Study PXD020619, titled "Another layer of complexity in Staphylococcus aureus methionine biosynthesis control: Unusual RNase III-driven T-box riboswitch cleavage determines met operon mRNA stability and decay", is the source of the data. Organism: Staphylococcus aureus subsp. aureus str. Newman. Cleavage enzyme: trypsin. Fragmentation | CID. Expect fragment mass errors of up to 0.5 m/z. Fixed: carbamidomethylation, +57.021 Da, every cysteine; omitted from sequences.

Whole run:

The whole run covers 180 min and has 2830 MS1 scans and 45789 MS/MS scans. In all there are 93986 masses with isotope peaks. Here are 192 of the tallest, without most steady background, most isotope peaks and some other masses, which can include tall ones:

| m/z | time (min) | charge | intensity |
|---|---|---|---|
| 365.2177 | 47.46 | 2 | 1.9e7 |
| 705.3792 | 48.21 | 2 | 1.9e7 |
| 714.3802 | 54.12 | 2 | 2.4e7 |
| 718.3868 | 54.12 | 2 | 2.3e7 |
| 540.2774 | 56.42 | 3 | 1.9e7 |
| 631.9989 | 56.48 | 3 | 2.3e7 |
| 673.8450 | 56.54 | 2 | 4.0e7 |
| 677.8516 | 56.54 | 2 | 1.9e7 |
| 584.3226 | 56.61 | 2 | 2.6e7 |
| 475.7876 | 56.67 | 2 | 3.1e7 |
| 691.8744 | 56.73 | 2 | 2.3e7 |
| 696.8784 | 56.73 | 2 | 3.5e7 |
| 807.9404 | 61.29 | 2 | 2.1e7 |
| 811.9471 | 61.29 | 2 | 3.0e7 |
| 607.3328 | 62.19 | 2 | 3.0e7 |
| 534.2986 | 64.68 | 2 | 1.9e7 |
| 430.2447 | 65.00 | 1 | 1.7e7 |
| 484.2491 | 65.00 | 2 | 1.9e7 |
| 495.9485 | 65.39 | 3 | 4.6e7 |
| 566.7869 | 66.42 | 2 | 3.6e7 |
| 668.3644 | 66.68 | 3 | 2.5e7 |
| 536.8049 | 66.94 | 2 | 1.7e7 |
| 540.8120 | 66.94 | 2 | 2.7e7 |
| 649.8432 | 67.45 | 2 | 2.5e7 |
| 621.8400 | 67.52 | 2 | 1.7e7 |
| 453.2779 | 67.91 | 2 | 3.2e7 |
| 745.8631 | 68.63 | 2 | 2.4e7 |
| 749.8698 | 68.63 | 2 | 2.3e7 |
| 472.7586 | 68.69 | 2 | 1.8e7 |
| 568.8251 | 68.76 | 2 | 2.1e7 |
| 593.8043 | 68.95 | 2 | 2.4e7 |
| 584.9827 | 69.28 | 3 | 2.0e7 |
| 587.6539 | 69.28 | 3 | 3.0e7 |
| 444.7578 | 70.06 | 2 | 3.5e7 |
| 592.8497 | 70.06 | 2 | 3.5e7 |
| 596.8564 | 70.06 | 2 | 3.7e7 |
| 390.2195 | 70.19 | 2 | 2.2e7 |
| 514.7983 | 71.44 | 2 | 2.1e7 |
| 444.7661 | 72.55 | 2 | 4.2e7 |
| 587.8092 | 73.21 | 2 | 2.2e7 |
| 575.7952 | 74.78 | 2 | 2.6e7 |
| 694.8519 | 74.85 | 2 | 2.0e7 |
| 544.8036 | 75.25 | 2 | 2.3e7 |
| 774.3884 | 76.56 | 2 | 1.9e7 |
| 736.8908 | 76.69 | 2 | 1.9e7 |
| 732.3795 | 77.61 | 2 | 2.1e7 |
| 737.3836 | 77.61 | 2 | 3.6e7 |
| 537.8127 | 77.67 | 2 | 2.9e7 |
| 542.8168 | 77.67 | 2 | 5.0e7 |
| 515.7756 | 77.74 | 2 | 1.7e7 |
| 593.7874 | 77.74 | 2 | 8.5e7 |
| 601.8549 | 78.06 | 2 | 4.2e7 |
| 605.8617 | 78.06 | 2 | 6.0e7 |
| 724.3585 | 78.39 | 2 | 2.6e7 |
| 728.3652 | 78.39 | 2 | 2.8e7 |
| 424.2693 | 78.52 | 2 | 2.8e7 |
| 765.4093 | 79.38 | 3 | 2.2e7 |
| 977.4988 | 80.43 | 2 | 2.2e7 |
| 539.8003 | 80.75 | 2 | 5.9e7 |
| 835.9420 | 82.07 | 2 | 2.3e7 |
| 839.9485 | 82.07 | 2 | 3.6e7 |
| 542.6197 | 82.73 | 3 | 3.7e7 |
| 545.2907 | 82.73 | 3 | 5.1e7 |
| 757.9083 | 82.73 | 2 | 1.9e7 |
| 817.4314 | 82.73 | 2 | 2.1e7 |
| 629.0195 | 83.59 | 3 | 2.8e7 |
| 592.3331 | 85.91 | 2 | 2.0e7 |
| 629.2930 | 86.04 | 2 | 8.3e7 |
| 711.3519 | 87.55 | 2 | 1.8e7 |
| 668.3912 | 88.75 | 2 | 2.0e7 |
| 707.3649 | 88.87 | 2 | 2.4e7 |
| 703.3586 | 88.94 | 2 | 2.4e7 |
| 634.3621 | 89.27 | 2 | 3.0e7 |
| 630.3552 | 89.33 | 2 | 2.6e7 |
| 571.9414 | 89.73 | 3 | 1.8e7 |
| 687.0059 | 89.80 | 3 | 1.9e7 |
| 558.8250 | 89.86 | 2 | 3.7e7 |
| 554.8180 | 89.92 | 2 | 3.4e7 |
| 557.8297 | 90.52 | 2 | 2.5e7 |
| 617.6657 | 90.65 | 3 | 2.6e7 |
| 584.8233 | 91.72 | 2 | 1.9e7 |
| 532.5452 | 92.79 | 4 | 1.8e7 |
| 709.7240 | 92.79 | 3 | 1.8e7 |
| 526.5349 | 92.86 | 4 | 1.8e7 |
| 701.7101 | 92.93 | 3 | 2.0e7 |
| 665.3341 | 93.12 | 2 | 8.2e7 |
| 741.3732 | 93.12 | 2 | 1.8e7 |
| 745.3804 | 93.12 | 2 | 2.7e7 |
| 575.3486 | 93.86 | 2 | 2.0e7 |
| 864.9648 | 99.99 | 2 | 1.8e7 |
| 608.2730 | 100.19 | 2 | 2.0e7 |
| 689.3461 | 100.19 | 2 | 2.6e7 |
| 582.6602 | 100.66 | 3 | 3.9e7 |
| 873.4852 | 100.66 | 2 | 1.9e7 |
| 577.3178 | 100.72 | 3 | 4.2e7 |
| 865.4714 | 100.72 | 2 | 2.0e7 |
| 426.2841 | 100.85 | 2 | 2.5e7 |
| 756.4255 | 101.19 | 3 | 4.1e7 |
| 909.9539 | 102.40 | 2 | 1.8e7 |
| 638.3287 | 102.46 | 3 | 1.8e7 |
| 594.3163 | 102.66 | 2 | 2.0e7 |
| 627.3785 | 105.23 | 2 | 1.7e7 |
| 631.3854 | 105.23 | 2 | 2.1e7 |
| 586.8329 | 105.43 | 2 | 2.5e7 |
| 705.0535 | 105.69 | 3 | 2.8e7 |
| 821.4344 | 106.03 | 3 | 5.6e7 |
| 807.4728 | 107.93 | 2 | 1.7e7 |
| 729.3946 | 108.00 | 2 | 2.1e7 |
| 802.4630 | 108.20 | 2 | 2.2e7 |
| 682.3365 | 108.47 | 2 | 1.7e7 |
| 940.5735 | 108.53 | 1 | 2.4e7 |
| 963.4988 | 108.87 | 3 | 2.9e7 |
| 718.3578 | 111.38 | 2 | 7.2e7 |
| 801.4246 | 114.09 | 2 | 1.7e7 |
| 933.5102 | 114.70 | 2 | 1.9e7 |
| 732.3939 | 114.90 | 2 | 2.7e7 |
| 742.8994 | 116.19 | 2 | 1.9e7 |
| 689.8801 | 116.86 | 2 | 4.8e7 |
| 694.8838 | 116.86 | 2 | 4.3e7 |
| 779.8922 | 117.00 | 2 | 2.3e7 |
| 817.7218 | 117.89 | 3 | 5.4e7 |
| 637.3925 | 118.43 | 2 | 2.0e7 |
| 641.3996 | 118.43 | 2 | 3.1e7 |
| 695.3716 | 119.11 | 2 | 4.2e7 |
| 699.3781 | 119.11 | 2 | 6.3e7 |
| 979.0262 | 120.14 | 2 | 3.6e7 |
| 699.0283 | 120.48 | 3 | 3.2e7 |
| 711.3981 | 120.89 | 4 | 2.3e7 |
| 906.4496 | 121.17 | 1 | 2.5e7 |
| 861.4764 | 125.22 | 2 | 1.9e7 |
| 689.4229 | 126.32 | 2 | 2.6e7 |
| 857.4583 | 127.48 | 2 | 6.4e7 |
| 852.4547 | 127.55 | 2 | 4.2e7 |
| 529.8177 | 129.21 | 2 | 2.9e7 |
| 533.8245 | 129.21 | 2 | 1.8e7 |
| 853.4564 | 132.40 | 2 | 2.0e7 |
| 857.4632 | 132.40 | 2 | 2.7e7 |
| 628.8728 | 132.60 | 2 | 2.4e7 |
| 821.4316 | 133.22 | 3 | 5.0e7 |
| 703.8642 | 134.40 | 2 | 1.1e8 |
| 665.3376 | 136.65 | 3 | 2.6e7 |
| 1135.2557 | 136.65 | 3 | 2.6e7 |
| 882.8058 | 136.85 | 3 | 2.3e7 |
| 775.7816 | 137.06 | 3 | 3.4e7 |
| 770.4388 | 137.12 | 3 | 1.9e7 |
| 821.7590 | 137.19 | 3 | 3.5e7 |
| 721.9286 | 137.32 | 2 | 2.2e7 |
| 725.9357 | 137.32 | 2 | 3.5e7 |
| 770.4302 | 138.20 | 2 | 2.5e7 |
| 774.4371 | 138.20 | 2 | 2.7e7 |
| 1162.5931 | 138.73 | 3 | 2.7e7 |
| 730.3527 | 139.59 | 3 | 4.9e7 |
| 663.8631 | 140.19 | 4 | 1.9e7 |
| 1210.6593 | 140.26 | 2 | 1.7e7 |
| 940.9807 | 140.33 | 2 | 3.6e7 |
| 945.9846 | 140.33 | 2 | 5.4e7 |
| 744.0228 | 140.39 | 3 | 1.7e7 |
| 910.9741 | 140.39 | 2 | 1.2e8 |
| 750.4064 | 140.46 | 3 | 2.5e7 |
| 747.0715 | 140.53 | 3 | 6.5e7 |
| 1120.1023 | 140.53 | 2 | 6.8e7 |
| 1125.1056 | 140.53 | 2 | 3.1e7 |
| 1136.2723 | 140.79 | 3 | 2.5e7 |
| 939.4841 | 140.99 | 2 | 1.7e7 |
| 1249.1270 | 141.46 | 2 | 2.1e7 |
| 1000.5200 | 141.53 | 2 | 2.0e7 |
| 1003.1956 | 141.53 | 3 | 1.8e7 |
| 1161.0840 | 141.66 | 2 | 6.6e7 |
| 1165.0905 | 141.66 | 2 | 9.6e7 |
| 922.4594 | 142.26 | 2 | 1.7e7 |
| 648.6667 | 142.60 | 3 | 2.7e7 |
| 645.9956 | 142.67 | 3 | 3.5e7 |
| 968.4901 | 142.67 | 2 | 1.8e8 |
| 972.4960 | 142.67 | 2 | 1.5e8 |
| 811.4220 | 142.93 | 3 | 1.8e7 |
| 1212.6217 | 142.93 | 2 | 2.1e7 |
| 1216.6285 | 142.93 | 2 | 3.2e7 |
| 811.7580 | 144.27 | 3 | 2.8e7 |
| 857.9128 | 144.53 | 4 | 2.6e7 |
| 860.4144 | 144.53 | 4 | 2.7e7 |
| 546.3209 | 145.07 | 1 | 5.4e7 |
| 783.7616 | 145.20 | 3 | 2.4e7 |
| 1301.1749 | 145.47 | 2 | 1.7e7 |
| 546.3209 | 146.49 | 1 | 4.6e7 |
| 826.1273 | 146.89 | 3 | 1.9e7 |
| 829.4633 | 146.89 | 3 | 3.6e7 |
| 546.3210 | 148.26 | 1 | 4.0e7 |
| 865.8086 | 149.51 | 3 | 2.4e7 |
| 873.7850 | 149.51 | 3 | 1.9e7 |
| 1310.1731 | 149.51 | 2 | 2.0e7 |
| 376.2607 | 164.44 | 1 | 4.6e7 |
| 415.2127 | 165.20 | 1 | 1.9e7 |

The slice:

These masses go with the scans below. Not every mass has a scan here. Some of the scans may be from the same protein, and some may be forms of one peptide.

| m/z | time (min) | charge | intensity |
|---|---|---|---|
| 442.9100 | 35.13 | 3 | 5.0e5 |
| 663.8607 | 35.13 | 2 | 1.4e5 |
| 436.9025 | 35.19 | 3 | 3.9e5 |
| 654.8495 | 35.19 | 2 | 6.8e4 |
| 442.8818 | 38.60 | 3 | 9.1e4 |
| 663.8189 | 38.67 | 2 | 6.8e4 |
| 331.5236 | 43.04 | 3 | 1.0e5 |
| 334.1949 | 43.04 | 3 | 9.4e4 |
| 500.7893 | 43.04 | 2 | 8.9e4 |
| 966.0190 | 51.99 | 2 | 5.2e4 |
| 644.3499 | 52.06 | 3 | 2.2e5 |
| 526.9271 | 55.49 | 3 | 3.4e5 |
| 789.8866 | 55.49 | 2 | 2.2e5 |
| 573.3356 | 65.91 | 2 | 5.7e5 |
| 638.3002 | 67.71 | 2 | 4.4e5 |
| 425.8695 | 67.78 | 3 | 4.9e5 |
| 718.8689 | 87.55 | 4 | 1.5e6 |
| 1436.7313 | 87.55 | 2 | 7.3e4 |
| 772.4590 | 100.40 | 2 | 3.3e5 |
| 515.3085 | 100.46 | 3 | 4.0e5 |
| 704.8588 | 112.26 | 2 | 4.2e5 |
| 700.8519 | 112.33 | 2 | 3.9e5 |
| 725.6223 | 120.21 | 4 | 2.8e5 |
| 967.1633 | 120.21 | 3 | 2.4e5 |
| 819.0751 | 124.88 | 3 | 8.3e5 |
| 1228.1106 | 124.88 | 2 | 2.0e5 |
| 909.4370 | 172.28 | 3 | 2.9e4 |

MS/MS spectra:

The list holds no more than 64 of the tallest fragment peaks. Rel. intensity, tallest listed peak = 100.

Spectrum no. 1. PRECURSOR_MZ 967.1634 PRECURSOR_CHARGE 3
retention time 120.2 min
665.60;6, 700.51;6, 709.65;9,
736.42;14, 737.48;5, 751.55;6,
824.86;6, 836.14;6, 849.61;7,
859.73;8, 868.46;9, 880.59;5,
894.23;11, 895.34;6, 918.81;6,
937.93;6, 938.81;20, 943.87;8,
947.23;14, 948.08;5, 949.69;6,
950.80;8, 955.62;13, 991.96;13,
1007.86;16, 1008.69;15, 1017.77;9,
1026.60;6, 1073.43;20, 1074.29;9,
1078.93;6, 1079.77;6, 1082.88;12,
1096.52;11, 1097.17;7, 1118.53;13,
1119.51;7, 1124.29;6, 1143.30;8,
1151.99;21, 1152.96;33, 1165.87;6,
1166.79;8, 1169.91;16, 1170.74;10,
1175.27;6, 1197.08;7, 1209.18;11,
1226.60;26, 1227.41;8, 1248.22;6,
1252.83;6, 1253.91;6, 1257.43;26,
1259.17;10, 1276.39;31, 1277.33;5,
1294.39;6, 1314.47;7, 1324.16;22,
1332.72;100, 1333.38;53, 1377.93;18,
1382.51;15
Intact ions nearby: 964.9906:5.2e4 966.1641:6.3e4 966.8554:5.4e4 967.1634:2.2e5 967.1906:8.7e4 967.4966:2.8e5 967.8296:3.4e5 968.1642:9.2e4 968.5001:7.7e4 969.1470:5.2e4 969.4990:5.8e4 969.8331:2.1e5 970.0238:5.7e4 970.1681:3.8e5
Possible identities:
1. HVLVIFPHPDDETFSSAGTLANYIQK (high)
Identified fragments: y21 2+ 1169.91, y6 736.42, b17 2+ 947.23, b21 2+ 1118.53, b20 2+ 1082.88, y20 2+ 1096.52, y7 849.61, b22 2+ 1175.27, y6 isotope 737.48

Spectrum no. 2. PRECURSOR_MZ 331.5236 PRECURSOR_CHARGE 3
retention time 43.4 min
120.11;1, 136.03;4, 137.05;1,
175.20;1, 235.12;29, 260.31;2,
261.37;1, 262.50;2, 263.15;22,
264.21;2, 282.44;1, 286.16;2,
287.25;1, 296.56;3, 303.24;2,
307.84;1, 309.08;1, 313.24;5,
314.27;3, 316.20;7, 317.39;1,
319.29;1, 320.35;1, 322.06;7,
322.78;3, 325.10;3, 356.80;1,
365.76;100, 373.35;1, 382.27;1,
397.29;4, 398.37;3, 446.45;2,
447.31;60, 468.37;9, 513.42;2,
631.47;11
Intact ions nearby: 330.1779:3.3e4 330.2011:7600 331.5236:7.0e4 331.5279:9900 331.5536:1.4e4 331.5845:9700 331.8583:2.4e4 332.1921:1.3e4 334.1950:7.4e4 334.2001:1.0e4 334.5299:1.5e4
Possible identities:
1. VYVYAHLK (high)
Identified fragments: y6 2+ 365.76, y7 2+ 447.31, a2 or y4 2+ 235.12, b2 or b4 2+ 263.15, y5 631.47, y4 468.37, y5 2+ 316.20, imm. Y 136.03, y3 397.29

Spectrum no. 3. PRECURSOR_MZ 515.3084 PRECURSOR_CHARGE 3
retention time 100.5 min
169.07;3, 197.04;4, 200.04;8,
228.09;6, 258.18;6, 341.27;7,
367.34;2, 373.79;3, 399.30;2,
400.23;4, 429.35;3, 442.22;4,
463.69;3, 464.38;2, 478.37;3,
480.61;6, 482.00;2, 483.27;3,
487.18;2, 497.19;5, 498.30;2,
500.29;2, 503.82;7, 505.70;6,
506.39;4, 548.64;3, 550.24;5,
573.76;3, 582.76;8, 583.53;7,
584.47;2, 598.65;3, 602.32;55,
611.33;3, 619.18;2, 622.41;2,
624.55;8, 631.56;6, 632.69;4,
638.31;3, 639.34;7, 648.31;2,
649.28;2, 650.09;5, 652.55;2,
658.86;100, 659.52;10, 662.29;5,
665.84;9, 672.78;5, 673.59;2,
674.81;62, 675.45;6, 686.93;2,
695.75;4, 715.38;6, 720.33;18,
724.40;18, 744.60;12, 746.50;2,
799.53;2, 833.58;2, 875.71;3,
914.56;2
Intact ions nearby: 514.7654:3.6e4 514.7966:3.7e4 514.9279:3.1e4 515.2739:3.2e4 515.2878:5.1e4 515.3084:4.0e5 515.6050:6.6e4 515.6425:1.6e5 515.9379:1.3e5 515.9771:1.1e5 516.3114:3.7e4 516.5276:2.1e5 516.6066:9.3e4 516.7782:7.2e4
Possible identities:
1. NLLGTYLHGPILPK[Label:13C(6)15N(2)] (high)
Identified fragments: y12 2+ 658.86, y11 2+ 602.32, a2 200.04, b3 341.27, b2 228.09, b6 662.29, y4 478.37

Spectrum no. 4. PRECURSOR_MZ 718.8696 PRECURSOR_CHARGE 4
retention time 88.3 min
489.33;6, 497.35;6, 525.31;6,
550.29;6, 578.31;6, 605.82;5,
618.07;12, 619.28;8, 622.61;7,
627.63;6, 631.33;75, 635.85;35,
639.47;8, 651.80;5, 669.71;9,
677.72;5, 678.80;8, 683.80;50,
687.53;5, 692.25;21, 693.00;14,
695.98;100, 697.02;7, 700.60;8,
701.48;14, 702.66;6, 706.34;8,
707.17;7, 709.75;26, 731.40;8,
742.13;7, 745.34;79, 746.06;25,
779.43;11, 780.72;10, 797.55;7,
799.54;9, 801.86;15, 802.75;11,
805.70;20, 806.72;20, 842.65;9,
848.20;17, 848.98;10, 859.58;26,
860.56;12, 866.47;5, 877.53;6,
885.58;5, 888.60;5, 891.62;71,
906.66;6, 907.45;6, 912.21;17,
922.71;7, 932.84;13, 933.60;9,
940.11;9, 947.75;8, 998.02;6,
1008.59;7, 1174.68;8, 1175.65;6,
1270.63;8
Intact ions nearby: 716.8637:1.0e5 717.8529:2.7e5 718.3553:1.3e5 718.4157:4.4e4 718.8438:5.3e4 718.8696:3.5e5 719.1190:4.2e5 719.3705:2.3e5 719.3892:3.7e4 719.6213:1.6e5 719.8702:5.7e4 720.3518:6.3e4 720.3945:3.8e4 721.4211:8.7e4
Possible identities:
1. HVLVIFPHPDDETFSSAGTLASYIQK (fairly high)
Identified fragments: b11 2+ 635.85, b6 or y6 709.75, b21 3+ 746.06, y7-NH3 805.70, b12 2+ 700.60

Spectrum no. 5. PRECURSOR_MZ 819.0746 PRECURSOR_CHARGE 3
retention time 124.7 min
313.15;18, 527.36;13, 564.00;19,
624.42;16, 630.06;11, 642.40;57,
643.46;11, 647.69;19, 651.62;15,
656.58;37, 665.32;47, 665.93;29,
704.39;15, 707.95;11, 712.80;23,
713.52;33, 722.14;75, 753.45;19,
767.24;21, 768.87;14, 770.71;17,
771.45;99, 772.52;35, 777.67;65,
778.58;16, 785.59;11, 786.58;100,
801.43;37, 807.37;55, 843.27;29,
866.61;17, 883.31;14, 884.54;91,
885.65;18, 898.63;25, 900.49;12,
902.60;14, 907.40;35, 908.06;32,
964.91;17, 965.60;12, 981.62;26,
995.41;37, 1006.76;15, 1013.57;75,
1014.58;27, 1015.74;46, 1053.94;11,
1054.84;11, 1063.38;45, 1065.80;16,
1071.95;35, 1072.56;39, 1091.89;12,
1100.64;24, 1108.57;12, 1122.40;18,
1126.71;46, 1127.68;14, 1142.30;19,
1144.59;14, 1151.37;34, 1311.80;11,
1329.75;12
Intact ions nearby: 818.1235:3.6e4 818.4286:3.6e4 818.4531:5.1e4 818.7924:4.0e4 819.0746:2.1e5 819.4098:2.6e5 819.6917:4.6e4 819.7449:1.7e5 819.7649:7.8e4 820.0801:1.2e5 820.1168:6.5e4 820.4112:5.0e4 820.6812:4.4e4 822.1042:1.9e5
Possible identities:
1. GHIGDSAETLYNALELEDTLGTK[Label:13C(6)15N(2)] (high)
Identified fragments: b15 2+ 786.58, y7 771.45, y8 884.54, y9 1013.57, b14 2+ 722.14, y6 642.40, b13 2+ 665.32, b19 2+ 1015.74, y10 1126.71, y12 2+ 656.58, y7 isotope 772.52, b20 2+ 1071.95, b17 2+ 907.40, b22 2+ 1151.37, b16 2+ 843.27, y9 isotope 1014.58, b10 981.62, b17-H2O 2+ 898.63, b21 2+ 1100.64, b8 767.24, b22-H2O 2+ 1142.30, y10 2+ or b11-H2O 2+ 564.00, y7-H2O 753.45, y3 313.15, y8 isotope 885.65, y8-H2O 866.61, b18 2+ 964.91, y6-H2O 624.42, y10 isotope 1127.68, b11 1144.59, y5 527.36, y16-H2O 2+ 900.49, b13 1329.75, y6 isotope 643.46, y12 1311.80, b12 2+ 630.06, y14-H2O 2+ 785.59

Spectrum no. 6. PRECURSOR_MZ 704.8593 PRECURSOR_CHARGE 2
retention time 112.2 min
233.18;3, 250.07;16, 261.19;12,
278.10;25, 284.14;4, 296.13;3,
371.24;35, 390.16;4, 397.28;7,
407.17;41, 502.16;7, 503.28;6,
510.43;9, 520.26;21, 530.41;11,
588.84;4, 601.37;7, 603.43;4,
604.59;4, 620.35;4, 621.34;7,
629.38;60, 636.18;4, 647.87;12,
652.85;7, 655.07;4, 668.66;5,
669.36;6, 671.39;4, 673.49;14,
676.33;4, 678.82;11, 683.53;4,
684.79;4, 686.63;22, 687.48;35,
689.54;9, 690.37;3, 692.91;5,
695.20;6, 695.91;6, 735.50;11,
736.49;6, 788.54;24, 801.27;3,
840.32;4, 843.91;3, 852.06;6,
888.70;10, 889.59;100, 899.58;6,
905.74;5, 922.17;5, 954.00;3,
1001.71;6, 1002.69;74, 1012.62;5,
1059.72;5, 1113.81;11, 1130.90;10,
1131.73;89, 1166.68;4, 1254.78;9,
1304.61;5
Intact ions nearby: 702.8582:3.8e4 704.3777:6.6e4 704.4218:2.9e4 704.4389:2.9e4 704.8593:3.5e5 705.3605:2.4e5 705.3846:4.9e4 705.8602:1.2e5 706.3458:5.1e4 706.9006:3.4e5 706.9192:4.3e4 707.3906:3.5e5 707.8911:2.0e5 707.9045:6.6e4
Possible identities:
1. NYEITDYLLEK[Label:13C(6)15N(2)] (high)
Identified fragments: y7 889.59, y9 1131.73, y8 1002.69, b3 407.17, b2 278.10, y6 788.54, b4 520.26, a2 250.07, y5 673.49, b2-NH3 261.19, y10 2+ 647.87, y4 510.43, b10 1254.78, y3 397.28, b5 621.34, b7 899.58, p-H2O 2+ 695.91, b8 1012.62, y2 284.14, b3-NH3 390.16, b5-H2O 603.43

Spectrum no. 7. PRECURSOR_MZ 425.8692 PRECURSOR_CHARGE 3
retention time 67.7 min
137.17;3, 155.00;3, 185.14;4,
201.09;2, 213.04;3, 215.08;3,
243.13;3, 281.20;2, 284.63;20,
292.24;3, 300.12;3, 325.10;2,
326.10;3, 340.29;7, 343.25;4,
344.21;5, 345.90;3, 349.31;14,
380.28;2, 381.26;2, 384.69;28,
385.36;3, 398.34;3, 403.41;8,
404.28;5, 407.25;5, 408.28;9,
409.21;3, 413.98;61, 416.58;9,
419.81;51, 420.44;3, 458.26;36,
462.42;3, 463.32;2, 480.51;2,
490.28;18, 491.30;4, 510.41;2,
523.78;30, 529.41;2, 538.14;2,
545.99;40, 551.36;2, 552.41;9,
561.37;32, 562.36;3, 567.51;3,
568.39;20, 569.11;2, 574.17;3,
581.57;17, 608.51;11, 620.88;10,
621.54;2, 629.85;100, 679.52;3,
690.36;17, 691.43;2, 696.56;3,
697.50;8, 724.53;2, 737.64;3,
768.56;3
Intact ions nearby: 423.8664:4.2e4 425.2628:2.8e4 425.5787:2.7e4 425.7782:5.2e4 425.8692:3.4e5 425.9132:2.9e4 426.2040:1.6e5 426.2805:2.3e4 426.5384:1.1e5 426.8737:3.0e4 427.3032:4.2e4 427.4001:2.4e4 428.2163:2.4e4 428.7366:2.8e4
Possible identities:
1. QTMFAEFEHK[Label:13C(6)15N(2)] (high)
Identified fragments: y7 2+ 458.26, b9 2+ 561.37, y8 2+ 523.78, y6 2+ 384.69, y4 568.39, y4 2+ 284.63, b4-H2O 490.28, b6-H2O 690.36, y5 2+ 349.31, b9-H2O 2+ 552.41, y5 697.50, b4-H2O isotope 491.30, b2-NH3 213.04, y2 292.24, y1-H2O 137.17, y1 155.00, b6-H2O isotope 691.43

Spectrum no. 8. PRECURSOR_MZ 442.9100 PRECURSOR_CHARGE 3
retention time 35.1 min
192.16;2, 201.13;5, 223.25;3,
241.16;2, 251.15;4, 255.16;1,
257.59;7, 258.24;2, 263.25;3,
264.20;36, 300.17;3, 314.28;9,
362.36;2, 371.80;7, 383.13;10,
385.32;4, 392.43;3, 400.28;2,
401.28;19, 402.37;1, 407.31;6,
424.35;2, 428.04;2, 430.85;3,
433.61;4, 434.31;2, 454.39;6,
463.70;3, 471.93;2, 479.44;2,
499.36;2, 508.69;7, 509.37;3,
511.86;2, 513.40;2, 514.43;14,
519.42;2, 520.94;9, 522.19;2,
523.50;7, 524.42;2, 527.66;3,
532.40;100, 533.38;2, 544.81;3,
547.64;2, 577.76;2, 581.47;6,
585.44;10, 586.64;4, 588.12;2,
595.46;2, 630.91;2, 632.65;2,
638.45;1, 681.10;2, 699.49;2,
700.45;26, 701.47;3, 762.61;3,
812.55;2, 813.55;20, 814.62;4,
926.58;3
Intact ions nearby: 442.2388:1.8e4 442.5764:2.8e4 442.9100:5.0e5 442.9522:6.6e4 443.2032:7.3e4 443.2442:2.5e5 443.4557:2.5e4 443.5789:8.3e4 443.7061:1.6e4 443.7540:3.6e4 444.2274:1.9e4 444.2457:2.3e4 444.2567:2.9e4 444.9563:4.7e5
Possible identities:
1. R[Label:13C(6)15N(4)]PHILDAETEK[Label:13C(6)15N(2)] (high)
Identified fragments: y9 2+ 532.40, b2 264.20, y6 700.45, y7 or b7 813.55, b3 401.28, b4 or y4 514.43, y5 585.44, b5 2+ 314.28, b6 2+ 371.80, y3 385.32, y6 isotope 701.47, y8 926.58, b8 2+ 471.93, b3 isotope 402.37

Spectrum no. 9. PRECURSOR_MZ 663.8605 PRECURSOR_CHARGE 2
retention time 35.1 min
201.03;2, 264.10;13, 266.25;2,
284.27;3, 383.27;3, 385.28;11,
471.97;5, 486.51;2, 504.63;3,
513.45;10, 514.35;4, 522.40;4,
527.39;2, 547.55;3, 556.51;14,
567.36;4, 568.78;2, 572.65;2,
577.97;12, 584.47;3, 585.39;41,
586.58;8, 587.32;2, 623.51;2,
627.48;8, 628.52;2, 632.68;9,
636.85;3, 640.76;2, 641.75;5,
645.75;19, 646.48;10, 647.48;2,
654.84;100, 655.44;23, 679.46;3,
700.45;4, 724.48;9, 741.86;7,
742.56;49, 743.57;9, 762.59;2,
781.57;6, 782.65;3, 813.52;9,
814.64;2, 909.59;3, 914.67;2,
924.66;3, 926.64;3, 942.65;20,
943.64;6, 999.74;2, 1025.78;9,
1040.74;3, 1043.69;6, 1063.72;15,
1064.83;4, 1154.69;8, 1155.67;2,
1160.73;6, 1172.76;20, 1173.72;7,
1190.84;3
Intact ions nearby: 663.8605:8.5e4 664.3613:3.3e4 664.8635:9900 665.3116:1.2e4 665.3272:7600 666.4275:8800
The same neutral mass as scan 8, in a different charge state and at about the same time. The peaks in common include scan 8's b2, y3, y5, y6 and y8.
Possible identities:
1. R[Label:13C(6)15N(4)]PHILDAETEK[Label:13C(6)15N(2)] (high)
Identified fragments: p-H2O 2+ 654.84, b6 742.56, y5 585.39, b8 942.65, b10 1172.76, y9 1063.72, b2 264.10, y3 385.28, b9-H2O 1025.78, b6-H2O 724.48, y7 or b7 813.52, b6 isotope 743.57, y5 isotope 586.58, b10-H2O 1154.69, b5 627.48, b10 isotope 1173.72, y10 1160.73, b9 1043.69, b8 isotope 943.64, y5-H2O 567.36, y6 700.45, y9 isotope 1064.83, b3-H2O 383.27, b8-H2O 924.66, y8 926.64, y8-NH3 909.59, y2 284.27, a8 914.67, b5 isotope 628.52, y2-H2O 266.25, a4 486.51

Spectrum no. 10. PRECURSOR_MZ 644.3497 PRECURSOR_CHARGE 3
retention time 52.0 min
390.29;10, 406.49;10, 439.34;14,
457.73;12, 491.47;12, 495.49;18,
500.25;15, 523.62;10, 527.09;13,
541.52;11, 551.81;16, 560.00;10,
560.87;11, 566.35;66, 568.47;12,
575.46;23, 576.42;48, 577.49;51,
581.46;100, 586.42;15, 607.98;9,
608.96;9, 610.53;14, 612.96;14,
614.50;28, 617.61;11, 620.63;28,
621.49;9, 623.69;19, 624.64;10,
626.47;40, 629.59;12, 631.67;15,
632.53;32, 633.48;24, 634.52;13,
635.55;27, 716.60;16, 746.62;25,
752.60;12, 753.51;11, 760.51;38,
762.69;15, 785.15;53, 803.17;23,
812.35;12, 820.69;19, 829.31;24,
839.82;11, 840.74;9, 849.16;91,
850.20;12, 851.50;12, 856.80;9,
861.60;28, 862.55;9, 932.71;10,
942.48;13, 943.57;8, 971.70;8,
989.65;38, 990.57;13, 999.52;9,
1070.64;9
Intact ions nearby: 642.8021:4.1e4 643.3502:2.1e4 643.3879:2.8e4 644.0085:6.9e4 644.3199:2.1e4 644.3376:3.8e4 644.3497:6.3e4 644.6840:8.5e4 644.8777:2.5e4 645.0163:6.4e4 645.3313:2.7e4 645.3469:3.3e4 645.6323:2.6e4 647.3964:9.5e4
Possible identities:
1. AYGAHNNTLGATLAGEVK[Label:13C(6)15N(2)]K[Label:13C(6)15N(2)] (high)
Identified fragments: y17 2+ 849.16, y17 3+ 566.35, y15 2+ 785.15, b12-H2O 2+ 577.49, y5 576.42, y7 760.51, y10 989.65, y8 861.60, b8 829.31, y16 2+ 820.69, y10 2+ 495.49, y14 2+ 716.60, y11 2+ 551.81, b5 or b10 2+ 500.25, b9 942.48, y10 isotope 990.57, y9 932.71, y3 390.29, b11 1070.64, b10 999.52, y8 isotope 862.55, b9 isotope 943.57

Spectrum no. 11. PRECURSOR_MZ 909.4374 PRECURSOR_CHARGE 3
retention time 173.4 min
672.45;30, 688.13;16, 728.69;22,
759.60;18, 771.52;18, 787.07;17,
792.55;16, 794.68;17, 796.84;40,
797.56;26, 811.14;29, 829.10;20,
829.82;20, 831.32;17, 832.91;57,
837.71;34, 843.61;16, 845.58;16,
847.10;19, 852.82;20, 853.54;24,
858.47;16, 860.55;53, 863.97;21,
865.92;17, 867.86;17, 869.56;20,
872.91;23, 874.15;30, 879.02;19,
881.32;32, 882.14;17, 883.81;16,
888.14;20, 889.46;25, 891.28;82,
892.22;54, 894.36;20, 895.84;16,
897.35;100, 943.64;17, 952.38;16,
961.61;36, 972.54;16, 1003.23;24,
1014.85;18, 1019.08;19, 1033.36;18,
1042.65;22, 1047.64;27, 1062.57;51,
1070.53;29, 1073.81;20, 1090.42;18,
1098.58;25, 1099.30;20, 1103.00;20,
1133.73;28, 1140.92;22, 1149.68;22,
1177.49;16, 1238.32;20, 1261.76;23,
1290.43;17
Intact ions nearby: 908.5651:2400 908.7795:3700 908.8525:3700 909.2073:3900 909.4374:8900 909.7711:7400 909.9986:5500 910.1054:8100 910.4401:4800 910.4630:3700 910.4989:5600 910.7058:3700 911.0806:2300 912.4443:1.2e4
Possible identities: unassigned

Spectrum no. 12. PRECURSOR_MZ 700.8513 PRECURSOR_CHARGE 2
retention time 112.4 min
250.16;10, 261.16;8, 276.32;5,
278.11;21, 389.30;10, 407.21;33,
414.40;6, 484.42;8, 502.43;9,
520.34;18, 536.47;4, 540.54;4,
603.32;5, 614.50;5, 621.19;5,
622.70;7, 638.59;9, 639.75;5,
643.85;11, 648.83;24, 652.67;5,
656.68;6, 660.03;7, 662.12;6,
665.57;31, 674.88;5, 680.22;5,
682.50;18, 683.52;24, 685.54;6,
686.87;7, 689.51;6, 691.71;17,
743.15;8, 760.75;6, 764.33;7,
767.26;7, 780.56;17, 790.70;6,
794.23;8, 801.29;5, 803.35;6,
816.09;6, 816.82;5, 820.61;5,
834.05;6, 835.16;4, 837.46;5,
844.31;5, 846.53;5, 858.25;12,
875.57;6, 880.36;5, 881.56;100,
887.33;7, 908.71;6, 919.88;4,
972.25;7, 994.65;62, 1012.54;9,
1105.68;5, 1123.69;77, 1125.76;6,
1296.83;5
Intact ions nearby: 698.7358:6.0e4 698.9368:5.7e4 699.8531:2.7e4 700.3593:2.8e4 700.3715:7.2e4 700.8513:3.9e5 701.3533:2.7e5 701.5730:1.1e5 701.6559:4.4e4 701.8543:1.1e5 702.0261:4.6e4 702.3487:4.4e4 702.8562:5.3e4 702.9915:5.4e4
Against scan 6, this peptide measures about 8.02 Da lighter. The peaks in common include that scan's b2, b3, b4 and b8. Moved by the same mass: scan 6's y2 to 276.32, y3 to 389.30, y4 to 502.43, y5 to 665.57, y6 to 780.56.
Possible identities:
1. NYEITDYLLEK (high)
Identified fragments: y7 881.56, y9 1123.69, y8 994.65, b3 407.21, y5 665.57, b2 278.11, b4 520.34, y6 780.56, p-H2O 2+ 691.71, y10 2+ 643.85, a2 250.16, y3 389.30, y4 502.43, b8 1012.54, y4-H2O 484.42, b2-NH3 261.16, b9 1125.76, y2 276.32, y9-H2O 1105.68, b5-H2O 603.32

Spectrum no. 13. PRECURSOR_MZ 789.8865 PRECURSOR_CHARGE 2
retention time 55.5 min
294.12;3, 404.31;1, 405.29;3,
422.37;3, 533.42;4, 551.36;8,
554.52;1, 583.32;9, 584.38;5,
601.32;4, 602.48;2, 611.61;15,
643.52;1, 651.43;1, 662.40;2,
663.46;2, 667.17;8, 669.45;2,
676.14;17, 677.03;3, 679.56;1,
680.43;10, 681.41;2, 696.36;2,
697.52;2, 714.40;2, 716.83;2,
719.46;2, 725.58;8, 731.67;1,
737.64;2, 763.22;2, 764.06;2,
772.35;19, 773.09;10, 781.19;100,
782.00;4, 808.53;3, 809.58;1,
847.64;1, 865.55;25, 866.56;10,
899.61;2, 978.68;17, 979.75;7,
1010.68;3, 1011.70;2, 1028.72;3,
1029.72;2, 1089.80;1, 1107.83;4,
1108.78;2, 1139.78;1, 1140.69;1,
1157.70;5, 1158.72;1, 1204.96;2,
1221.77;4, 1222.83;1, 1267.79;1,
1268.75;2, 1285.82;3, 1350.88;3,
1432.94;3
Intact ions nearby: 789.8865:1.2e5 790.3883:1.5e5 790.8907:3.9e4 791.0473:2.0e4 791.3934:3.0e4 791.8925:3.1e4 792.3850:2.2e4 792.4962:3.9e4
Possible identities:
1. EVENELGKEEQFK (high)
Identified fragments: p-H2O 2+ 781.19, y7 865.55, y11 2+ 676.14, y8 978.68, y10 2+ 611.61, y7 isotope 866.56, y5 680.43, b5-H2O 583.32, y11-H2O 2+ 667.17, y12 2+ 725.58, y4 551.36, y8 isotope 979.75, b10 1157.70, y10 1221.77, y9 1107.83, b5 601.32, y4-H2O 533.42, y6 808.53, b9 1028.72, b11 1285.82, y3 422.37, b9-H2O 1010.68, y11 1350.88, y5 isotope 681.41, y5-H2O 662.40, b11-NH3 1268.75, b6-H2O 696.36, b9-H2O isotope 1011.70, b9 isotope 1029.72, b8 899.61, y9 isotope 1108.78, b10 isotope 1158.72, y6 isotope 809.58, y10 isotope 1222.83

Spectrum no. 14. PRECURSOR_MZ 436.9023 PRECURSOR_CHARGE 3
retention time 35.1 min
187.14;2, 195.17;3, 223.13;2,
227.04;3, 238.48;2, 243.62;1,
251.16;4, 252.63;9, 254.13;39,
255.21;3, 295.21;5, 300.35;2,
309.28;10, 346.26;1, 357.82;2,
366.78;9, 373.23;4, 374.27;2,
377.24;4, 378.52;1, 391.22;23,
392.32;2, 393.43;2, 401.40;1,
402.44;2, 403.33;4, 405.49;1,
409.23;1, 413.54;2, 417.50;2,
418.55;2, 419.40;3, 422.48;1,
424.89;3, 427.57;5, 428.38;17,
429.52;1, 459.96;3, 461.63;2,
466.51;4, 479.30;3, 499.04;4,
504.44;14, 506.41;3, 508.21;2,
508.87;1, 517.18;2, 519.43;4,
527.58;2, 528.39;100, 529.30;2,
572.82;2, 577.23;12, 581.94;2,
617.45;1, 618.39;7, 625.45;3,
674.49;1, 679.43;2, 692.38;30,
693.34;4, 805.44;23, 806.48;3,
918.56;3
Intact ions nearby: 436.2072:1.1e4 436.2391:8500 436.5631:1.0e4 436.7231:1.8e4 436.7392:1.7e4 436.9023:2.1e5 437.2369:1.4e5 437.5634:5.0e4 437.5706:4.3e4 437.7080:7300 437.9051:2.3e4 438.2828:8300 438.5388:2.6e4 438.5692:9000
Possible identities:
1. RPHILDAETEK (high)
Identified fragments: y9 2+ 528.39, b2 254.13, y6 692.38, y7 805.44, b3 391.22, b4 504.44, y5 577.23, b5 2+ 309.28, b4 2+ 252.63, b6 2+ 366.78, y7 2+ 403.33, b3-H2O 373.23, y3 377.24, y6 isotope 693.34, y7 isotope 806.48, y4 506.41, y8 2+ 459.96, y8 918.56, b3 isotope 392.32, b7 2+ 402.44, b10 2+ 581.94, b5 617.45

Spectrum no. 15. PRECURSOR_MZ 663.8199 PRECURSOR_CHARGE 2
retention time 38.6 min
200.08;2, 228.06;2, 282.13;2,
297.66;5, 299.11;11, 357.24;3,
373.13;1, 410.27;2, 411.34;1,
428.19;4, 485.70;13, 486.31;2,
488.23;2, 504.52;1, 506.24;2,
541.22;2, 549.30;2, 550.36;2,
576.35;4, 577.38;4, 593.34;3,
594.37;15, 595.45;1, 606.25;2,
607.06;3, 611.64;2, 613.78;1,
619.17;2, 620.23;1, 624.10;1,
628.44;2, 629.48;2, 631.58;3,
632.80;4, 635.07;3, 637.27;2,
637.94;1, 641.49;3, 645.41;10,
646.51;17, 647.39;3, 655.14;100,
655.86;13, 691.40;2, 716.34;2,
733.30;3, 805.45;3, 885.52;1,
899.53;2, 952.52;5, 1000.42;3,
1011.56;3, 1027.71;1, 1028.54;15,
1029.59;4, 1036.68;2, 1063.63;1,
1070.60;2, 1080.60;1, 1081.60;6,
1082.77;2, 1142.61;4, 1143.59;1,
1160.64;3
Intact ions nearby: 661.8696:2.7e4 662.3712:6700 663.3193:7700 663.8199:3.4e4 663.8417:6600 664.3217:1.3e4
Possible identities:
1. NIEFNDR[Label:13C(6)15N(4)]ENR[Label:13C(6)15N(4)] (high)
Identified fragments: p-H2O 2+ 655.14, y4 594.37, b8 1028.54, y7 2+ 485.70, y2 299.11, y8-H2O 1081.60, y7-H2O 952.52, b8 isotope 1029.59, y3 428.19, y4-H2O 576.35, y4-NH3 577.38, b9 1142.61, b8-NH3 1011.56, b6 733.30, b3 357.24, y6-H2O 805.45, y9 2+ 607.06, y2-NH3 282.13, b2 228.06, a2 200.08, b6-NH3 716.34, y8-H2O isotope 1082.77, y4 isotope 595.45, b9 isotope 1143.59

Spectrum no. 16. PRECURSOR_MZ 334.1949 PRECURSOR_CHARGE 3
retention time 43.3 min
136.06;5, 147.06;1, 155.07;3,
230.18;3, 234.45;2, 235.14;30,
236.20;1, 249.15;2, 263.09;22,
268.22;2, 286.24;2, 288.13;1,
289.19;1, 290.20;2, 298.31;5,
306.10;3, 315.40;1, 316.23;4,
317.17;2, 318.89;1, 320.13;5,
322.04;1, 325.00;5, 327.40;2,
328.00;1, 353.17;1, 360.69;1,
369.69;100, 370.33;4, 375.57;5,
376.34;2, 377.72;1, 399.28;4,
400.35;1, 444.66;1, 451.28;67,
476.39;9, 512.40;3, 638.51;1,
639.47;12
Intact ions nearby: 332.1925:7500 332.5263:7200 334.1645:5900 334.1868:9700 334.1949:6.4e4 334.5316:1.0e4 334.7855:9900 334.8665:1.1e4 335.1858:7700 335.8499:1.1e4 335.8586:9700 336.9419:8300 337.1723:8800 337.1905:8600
Compared with scan 2, this peptide measures about 8.01 Da heavier. Moved by the same mass, divided by the ion's charge: scan 2's y4 to 476.39, y5 to 639.47, y5 2+ to 320.13, y6 2+ to 369.69, y7 2+ to 451.28.
Possible identities:
1. VYVYAHLK[Label:13C(6)15N(2)] (high)
Identified fragments: y6 2+ 369.69, y7 2+ 451.28, a2 235.14, b2 or b4 2+ 263.09, y5 639.47, y4 476.39, y5 2+ 320.13, imm. Y 136.06, y1 155.07, y2 268.22

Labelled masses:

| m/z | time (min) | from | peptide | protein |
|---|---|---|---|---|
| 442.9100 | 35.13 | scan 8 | R[Label:13C(6)15N(4)]PHILDAETEK[Label:13C(6)15N(2)] | Oligopeptidase F (A0A0H3KBV6) |
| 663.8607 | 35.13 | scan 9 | R[Label:13C(6)15N(4)]PHILDAETEK[Label:13C(6)15N(2)] | Oligopeptidase F (A0A0H3KBV6) |
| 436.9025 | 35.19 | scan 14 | RPHILDAETEK | Oligopeptidase F (A0A0H3KBV6) |
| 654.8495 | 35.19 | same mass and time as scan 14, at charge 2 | RPHILDAETEK | Oligopeptidase F (A0A0H3KBV6) |
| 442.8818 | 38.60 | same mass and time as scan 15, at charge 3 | NIEFNDR[Label:13C(6)15N(4)]ENR[Label:13C(6)15N(4)] | Uncharacterized protein (A0A0H3K6Q0) |
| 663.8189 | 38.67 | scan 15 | NIEFNDR[Label:13C(6)15N(4)]ENR[Label:13C(6)15N(4)] | Uncharacterized protein (A0A0H3K6Q0) |
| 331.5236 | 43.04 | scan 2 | VYVYAHLK | Oligopeptidase F (A0A0H3KBV6) |
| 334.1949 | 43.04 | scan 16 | VYVYAHLK[Label:13C(6)15N(2)] | Oligopeptidase F (A0A0H3KBV6) |
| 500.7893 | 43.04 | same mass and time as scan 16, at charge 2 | VYVYAHLK[Label:13C(6)15N(2)] | Oligopeptidase F (A0A0H3KBV6) |
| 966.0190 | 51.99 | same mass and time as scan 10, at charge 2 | AYGAHNNTLGATLAGEVK[Label:13C(6)15N(2)]K[Label:13C(6)15N(2)] | Oligopeptidase F (A0A0H3KBV6) |
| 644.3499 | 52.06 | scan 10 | AYGAHNNTLGATLAGEVK[Label:13C(6)15N(2)]K[Label:13C(6)15N(2)] | Oligopeptidase F (A0A0H3KBV6) |
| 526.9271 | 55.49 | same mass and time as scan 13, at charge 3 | EVENELGKEEQFK | Oligopeptidase F (A0A0H3KBV6) |
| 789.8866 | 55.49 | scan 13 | EVENELGKEEQFK | Oligopeptidase F (A0A0H3KBV6) |
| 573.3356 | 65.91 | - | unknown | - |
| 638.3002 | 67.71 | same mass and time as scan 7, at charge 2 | QTMFAEFEHK[Label:13C(6)15N(2)] | Oligopeptidase F (A0A0H3KBV6) |
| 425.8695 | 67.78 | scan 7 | QTMFAEFEHK[Label:13C(6)15N(2)] | Oligopeptidase F (A0A0H3KBV6) |
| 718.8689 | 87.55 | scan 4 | HVLVIFPHPDDETFSSAGTLASYIQK | a variant or close relative of Uncharacterized protein (A0A0H3KEM8) |
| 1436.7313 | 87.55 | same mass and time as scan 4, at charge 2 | HVLVIFPHPDDETFSSAGTLASYIQK | a variant or close relative of Uncharacterized protein (A0A0H3KEM8) |
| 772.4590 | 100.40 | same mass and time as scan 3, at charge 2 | NLLGTYLHGPILPK[Label:13C(6)15N(2)] | gatD |
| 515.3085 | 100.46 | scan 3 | NLLGTYLHGPILPK[Label:13C(6)15N(2)] | gatD |
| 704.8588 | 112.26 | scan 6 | NYEITDYLLEK[Label:13C(6)15N(2)] | gatD |
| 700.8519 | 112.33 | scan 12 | NYEITDYLLEK | gatD |
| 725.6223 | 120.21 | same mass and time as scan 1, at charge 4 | HVLVIFPHPDDETFSSAGTLANYIQK | Uncharacterized protein (A0A0H3KEM8) |
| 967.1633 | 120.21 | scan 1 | HVLVIFPHPDDETFSSAGTLANYIQK | Uncharacterized protein (A0A0H3KEM8) |
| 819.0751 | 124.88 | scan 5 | GHIGDSAETLYNALELEDTLGTK[Label:13C(6)15N(2)] | Oligopeptidase F (A0A0H3KBV6) |
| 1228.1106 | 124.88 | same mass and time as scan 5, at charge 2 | GHIGDSAETLYNALELEDTLGTK[Label:13C(6)15N(2)] | Oligopeptidase F (A0A0H3KBV6) |
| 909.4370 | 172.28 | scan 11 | unknown | - |

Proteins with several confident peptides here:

- Scans 1 and 4: 2 peptides of Uncharacterized protein (NWMN_0530, A0A0H3KEM8) or of its close relatives.
- Scans 2, 5, 7, 8, 9, 10, 13, 14 and 16: 6 peptides of Oligopeptidase F (NWMN_0870, A0A0H3KBV6). These scans cover residues 37-72, 76-83, 150-160, 226-244 and 461-470 of its 602 residues.
- Scans 3, 6 and 12: 2 peptides of Lipid II isoglutaminyl synthase (glutamine-hydrolyzing) subunit GatD (gatD, A0A0H3JN63). These scans cover residues 182-206 of its 243 residues.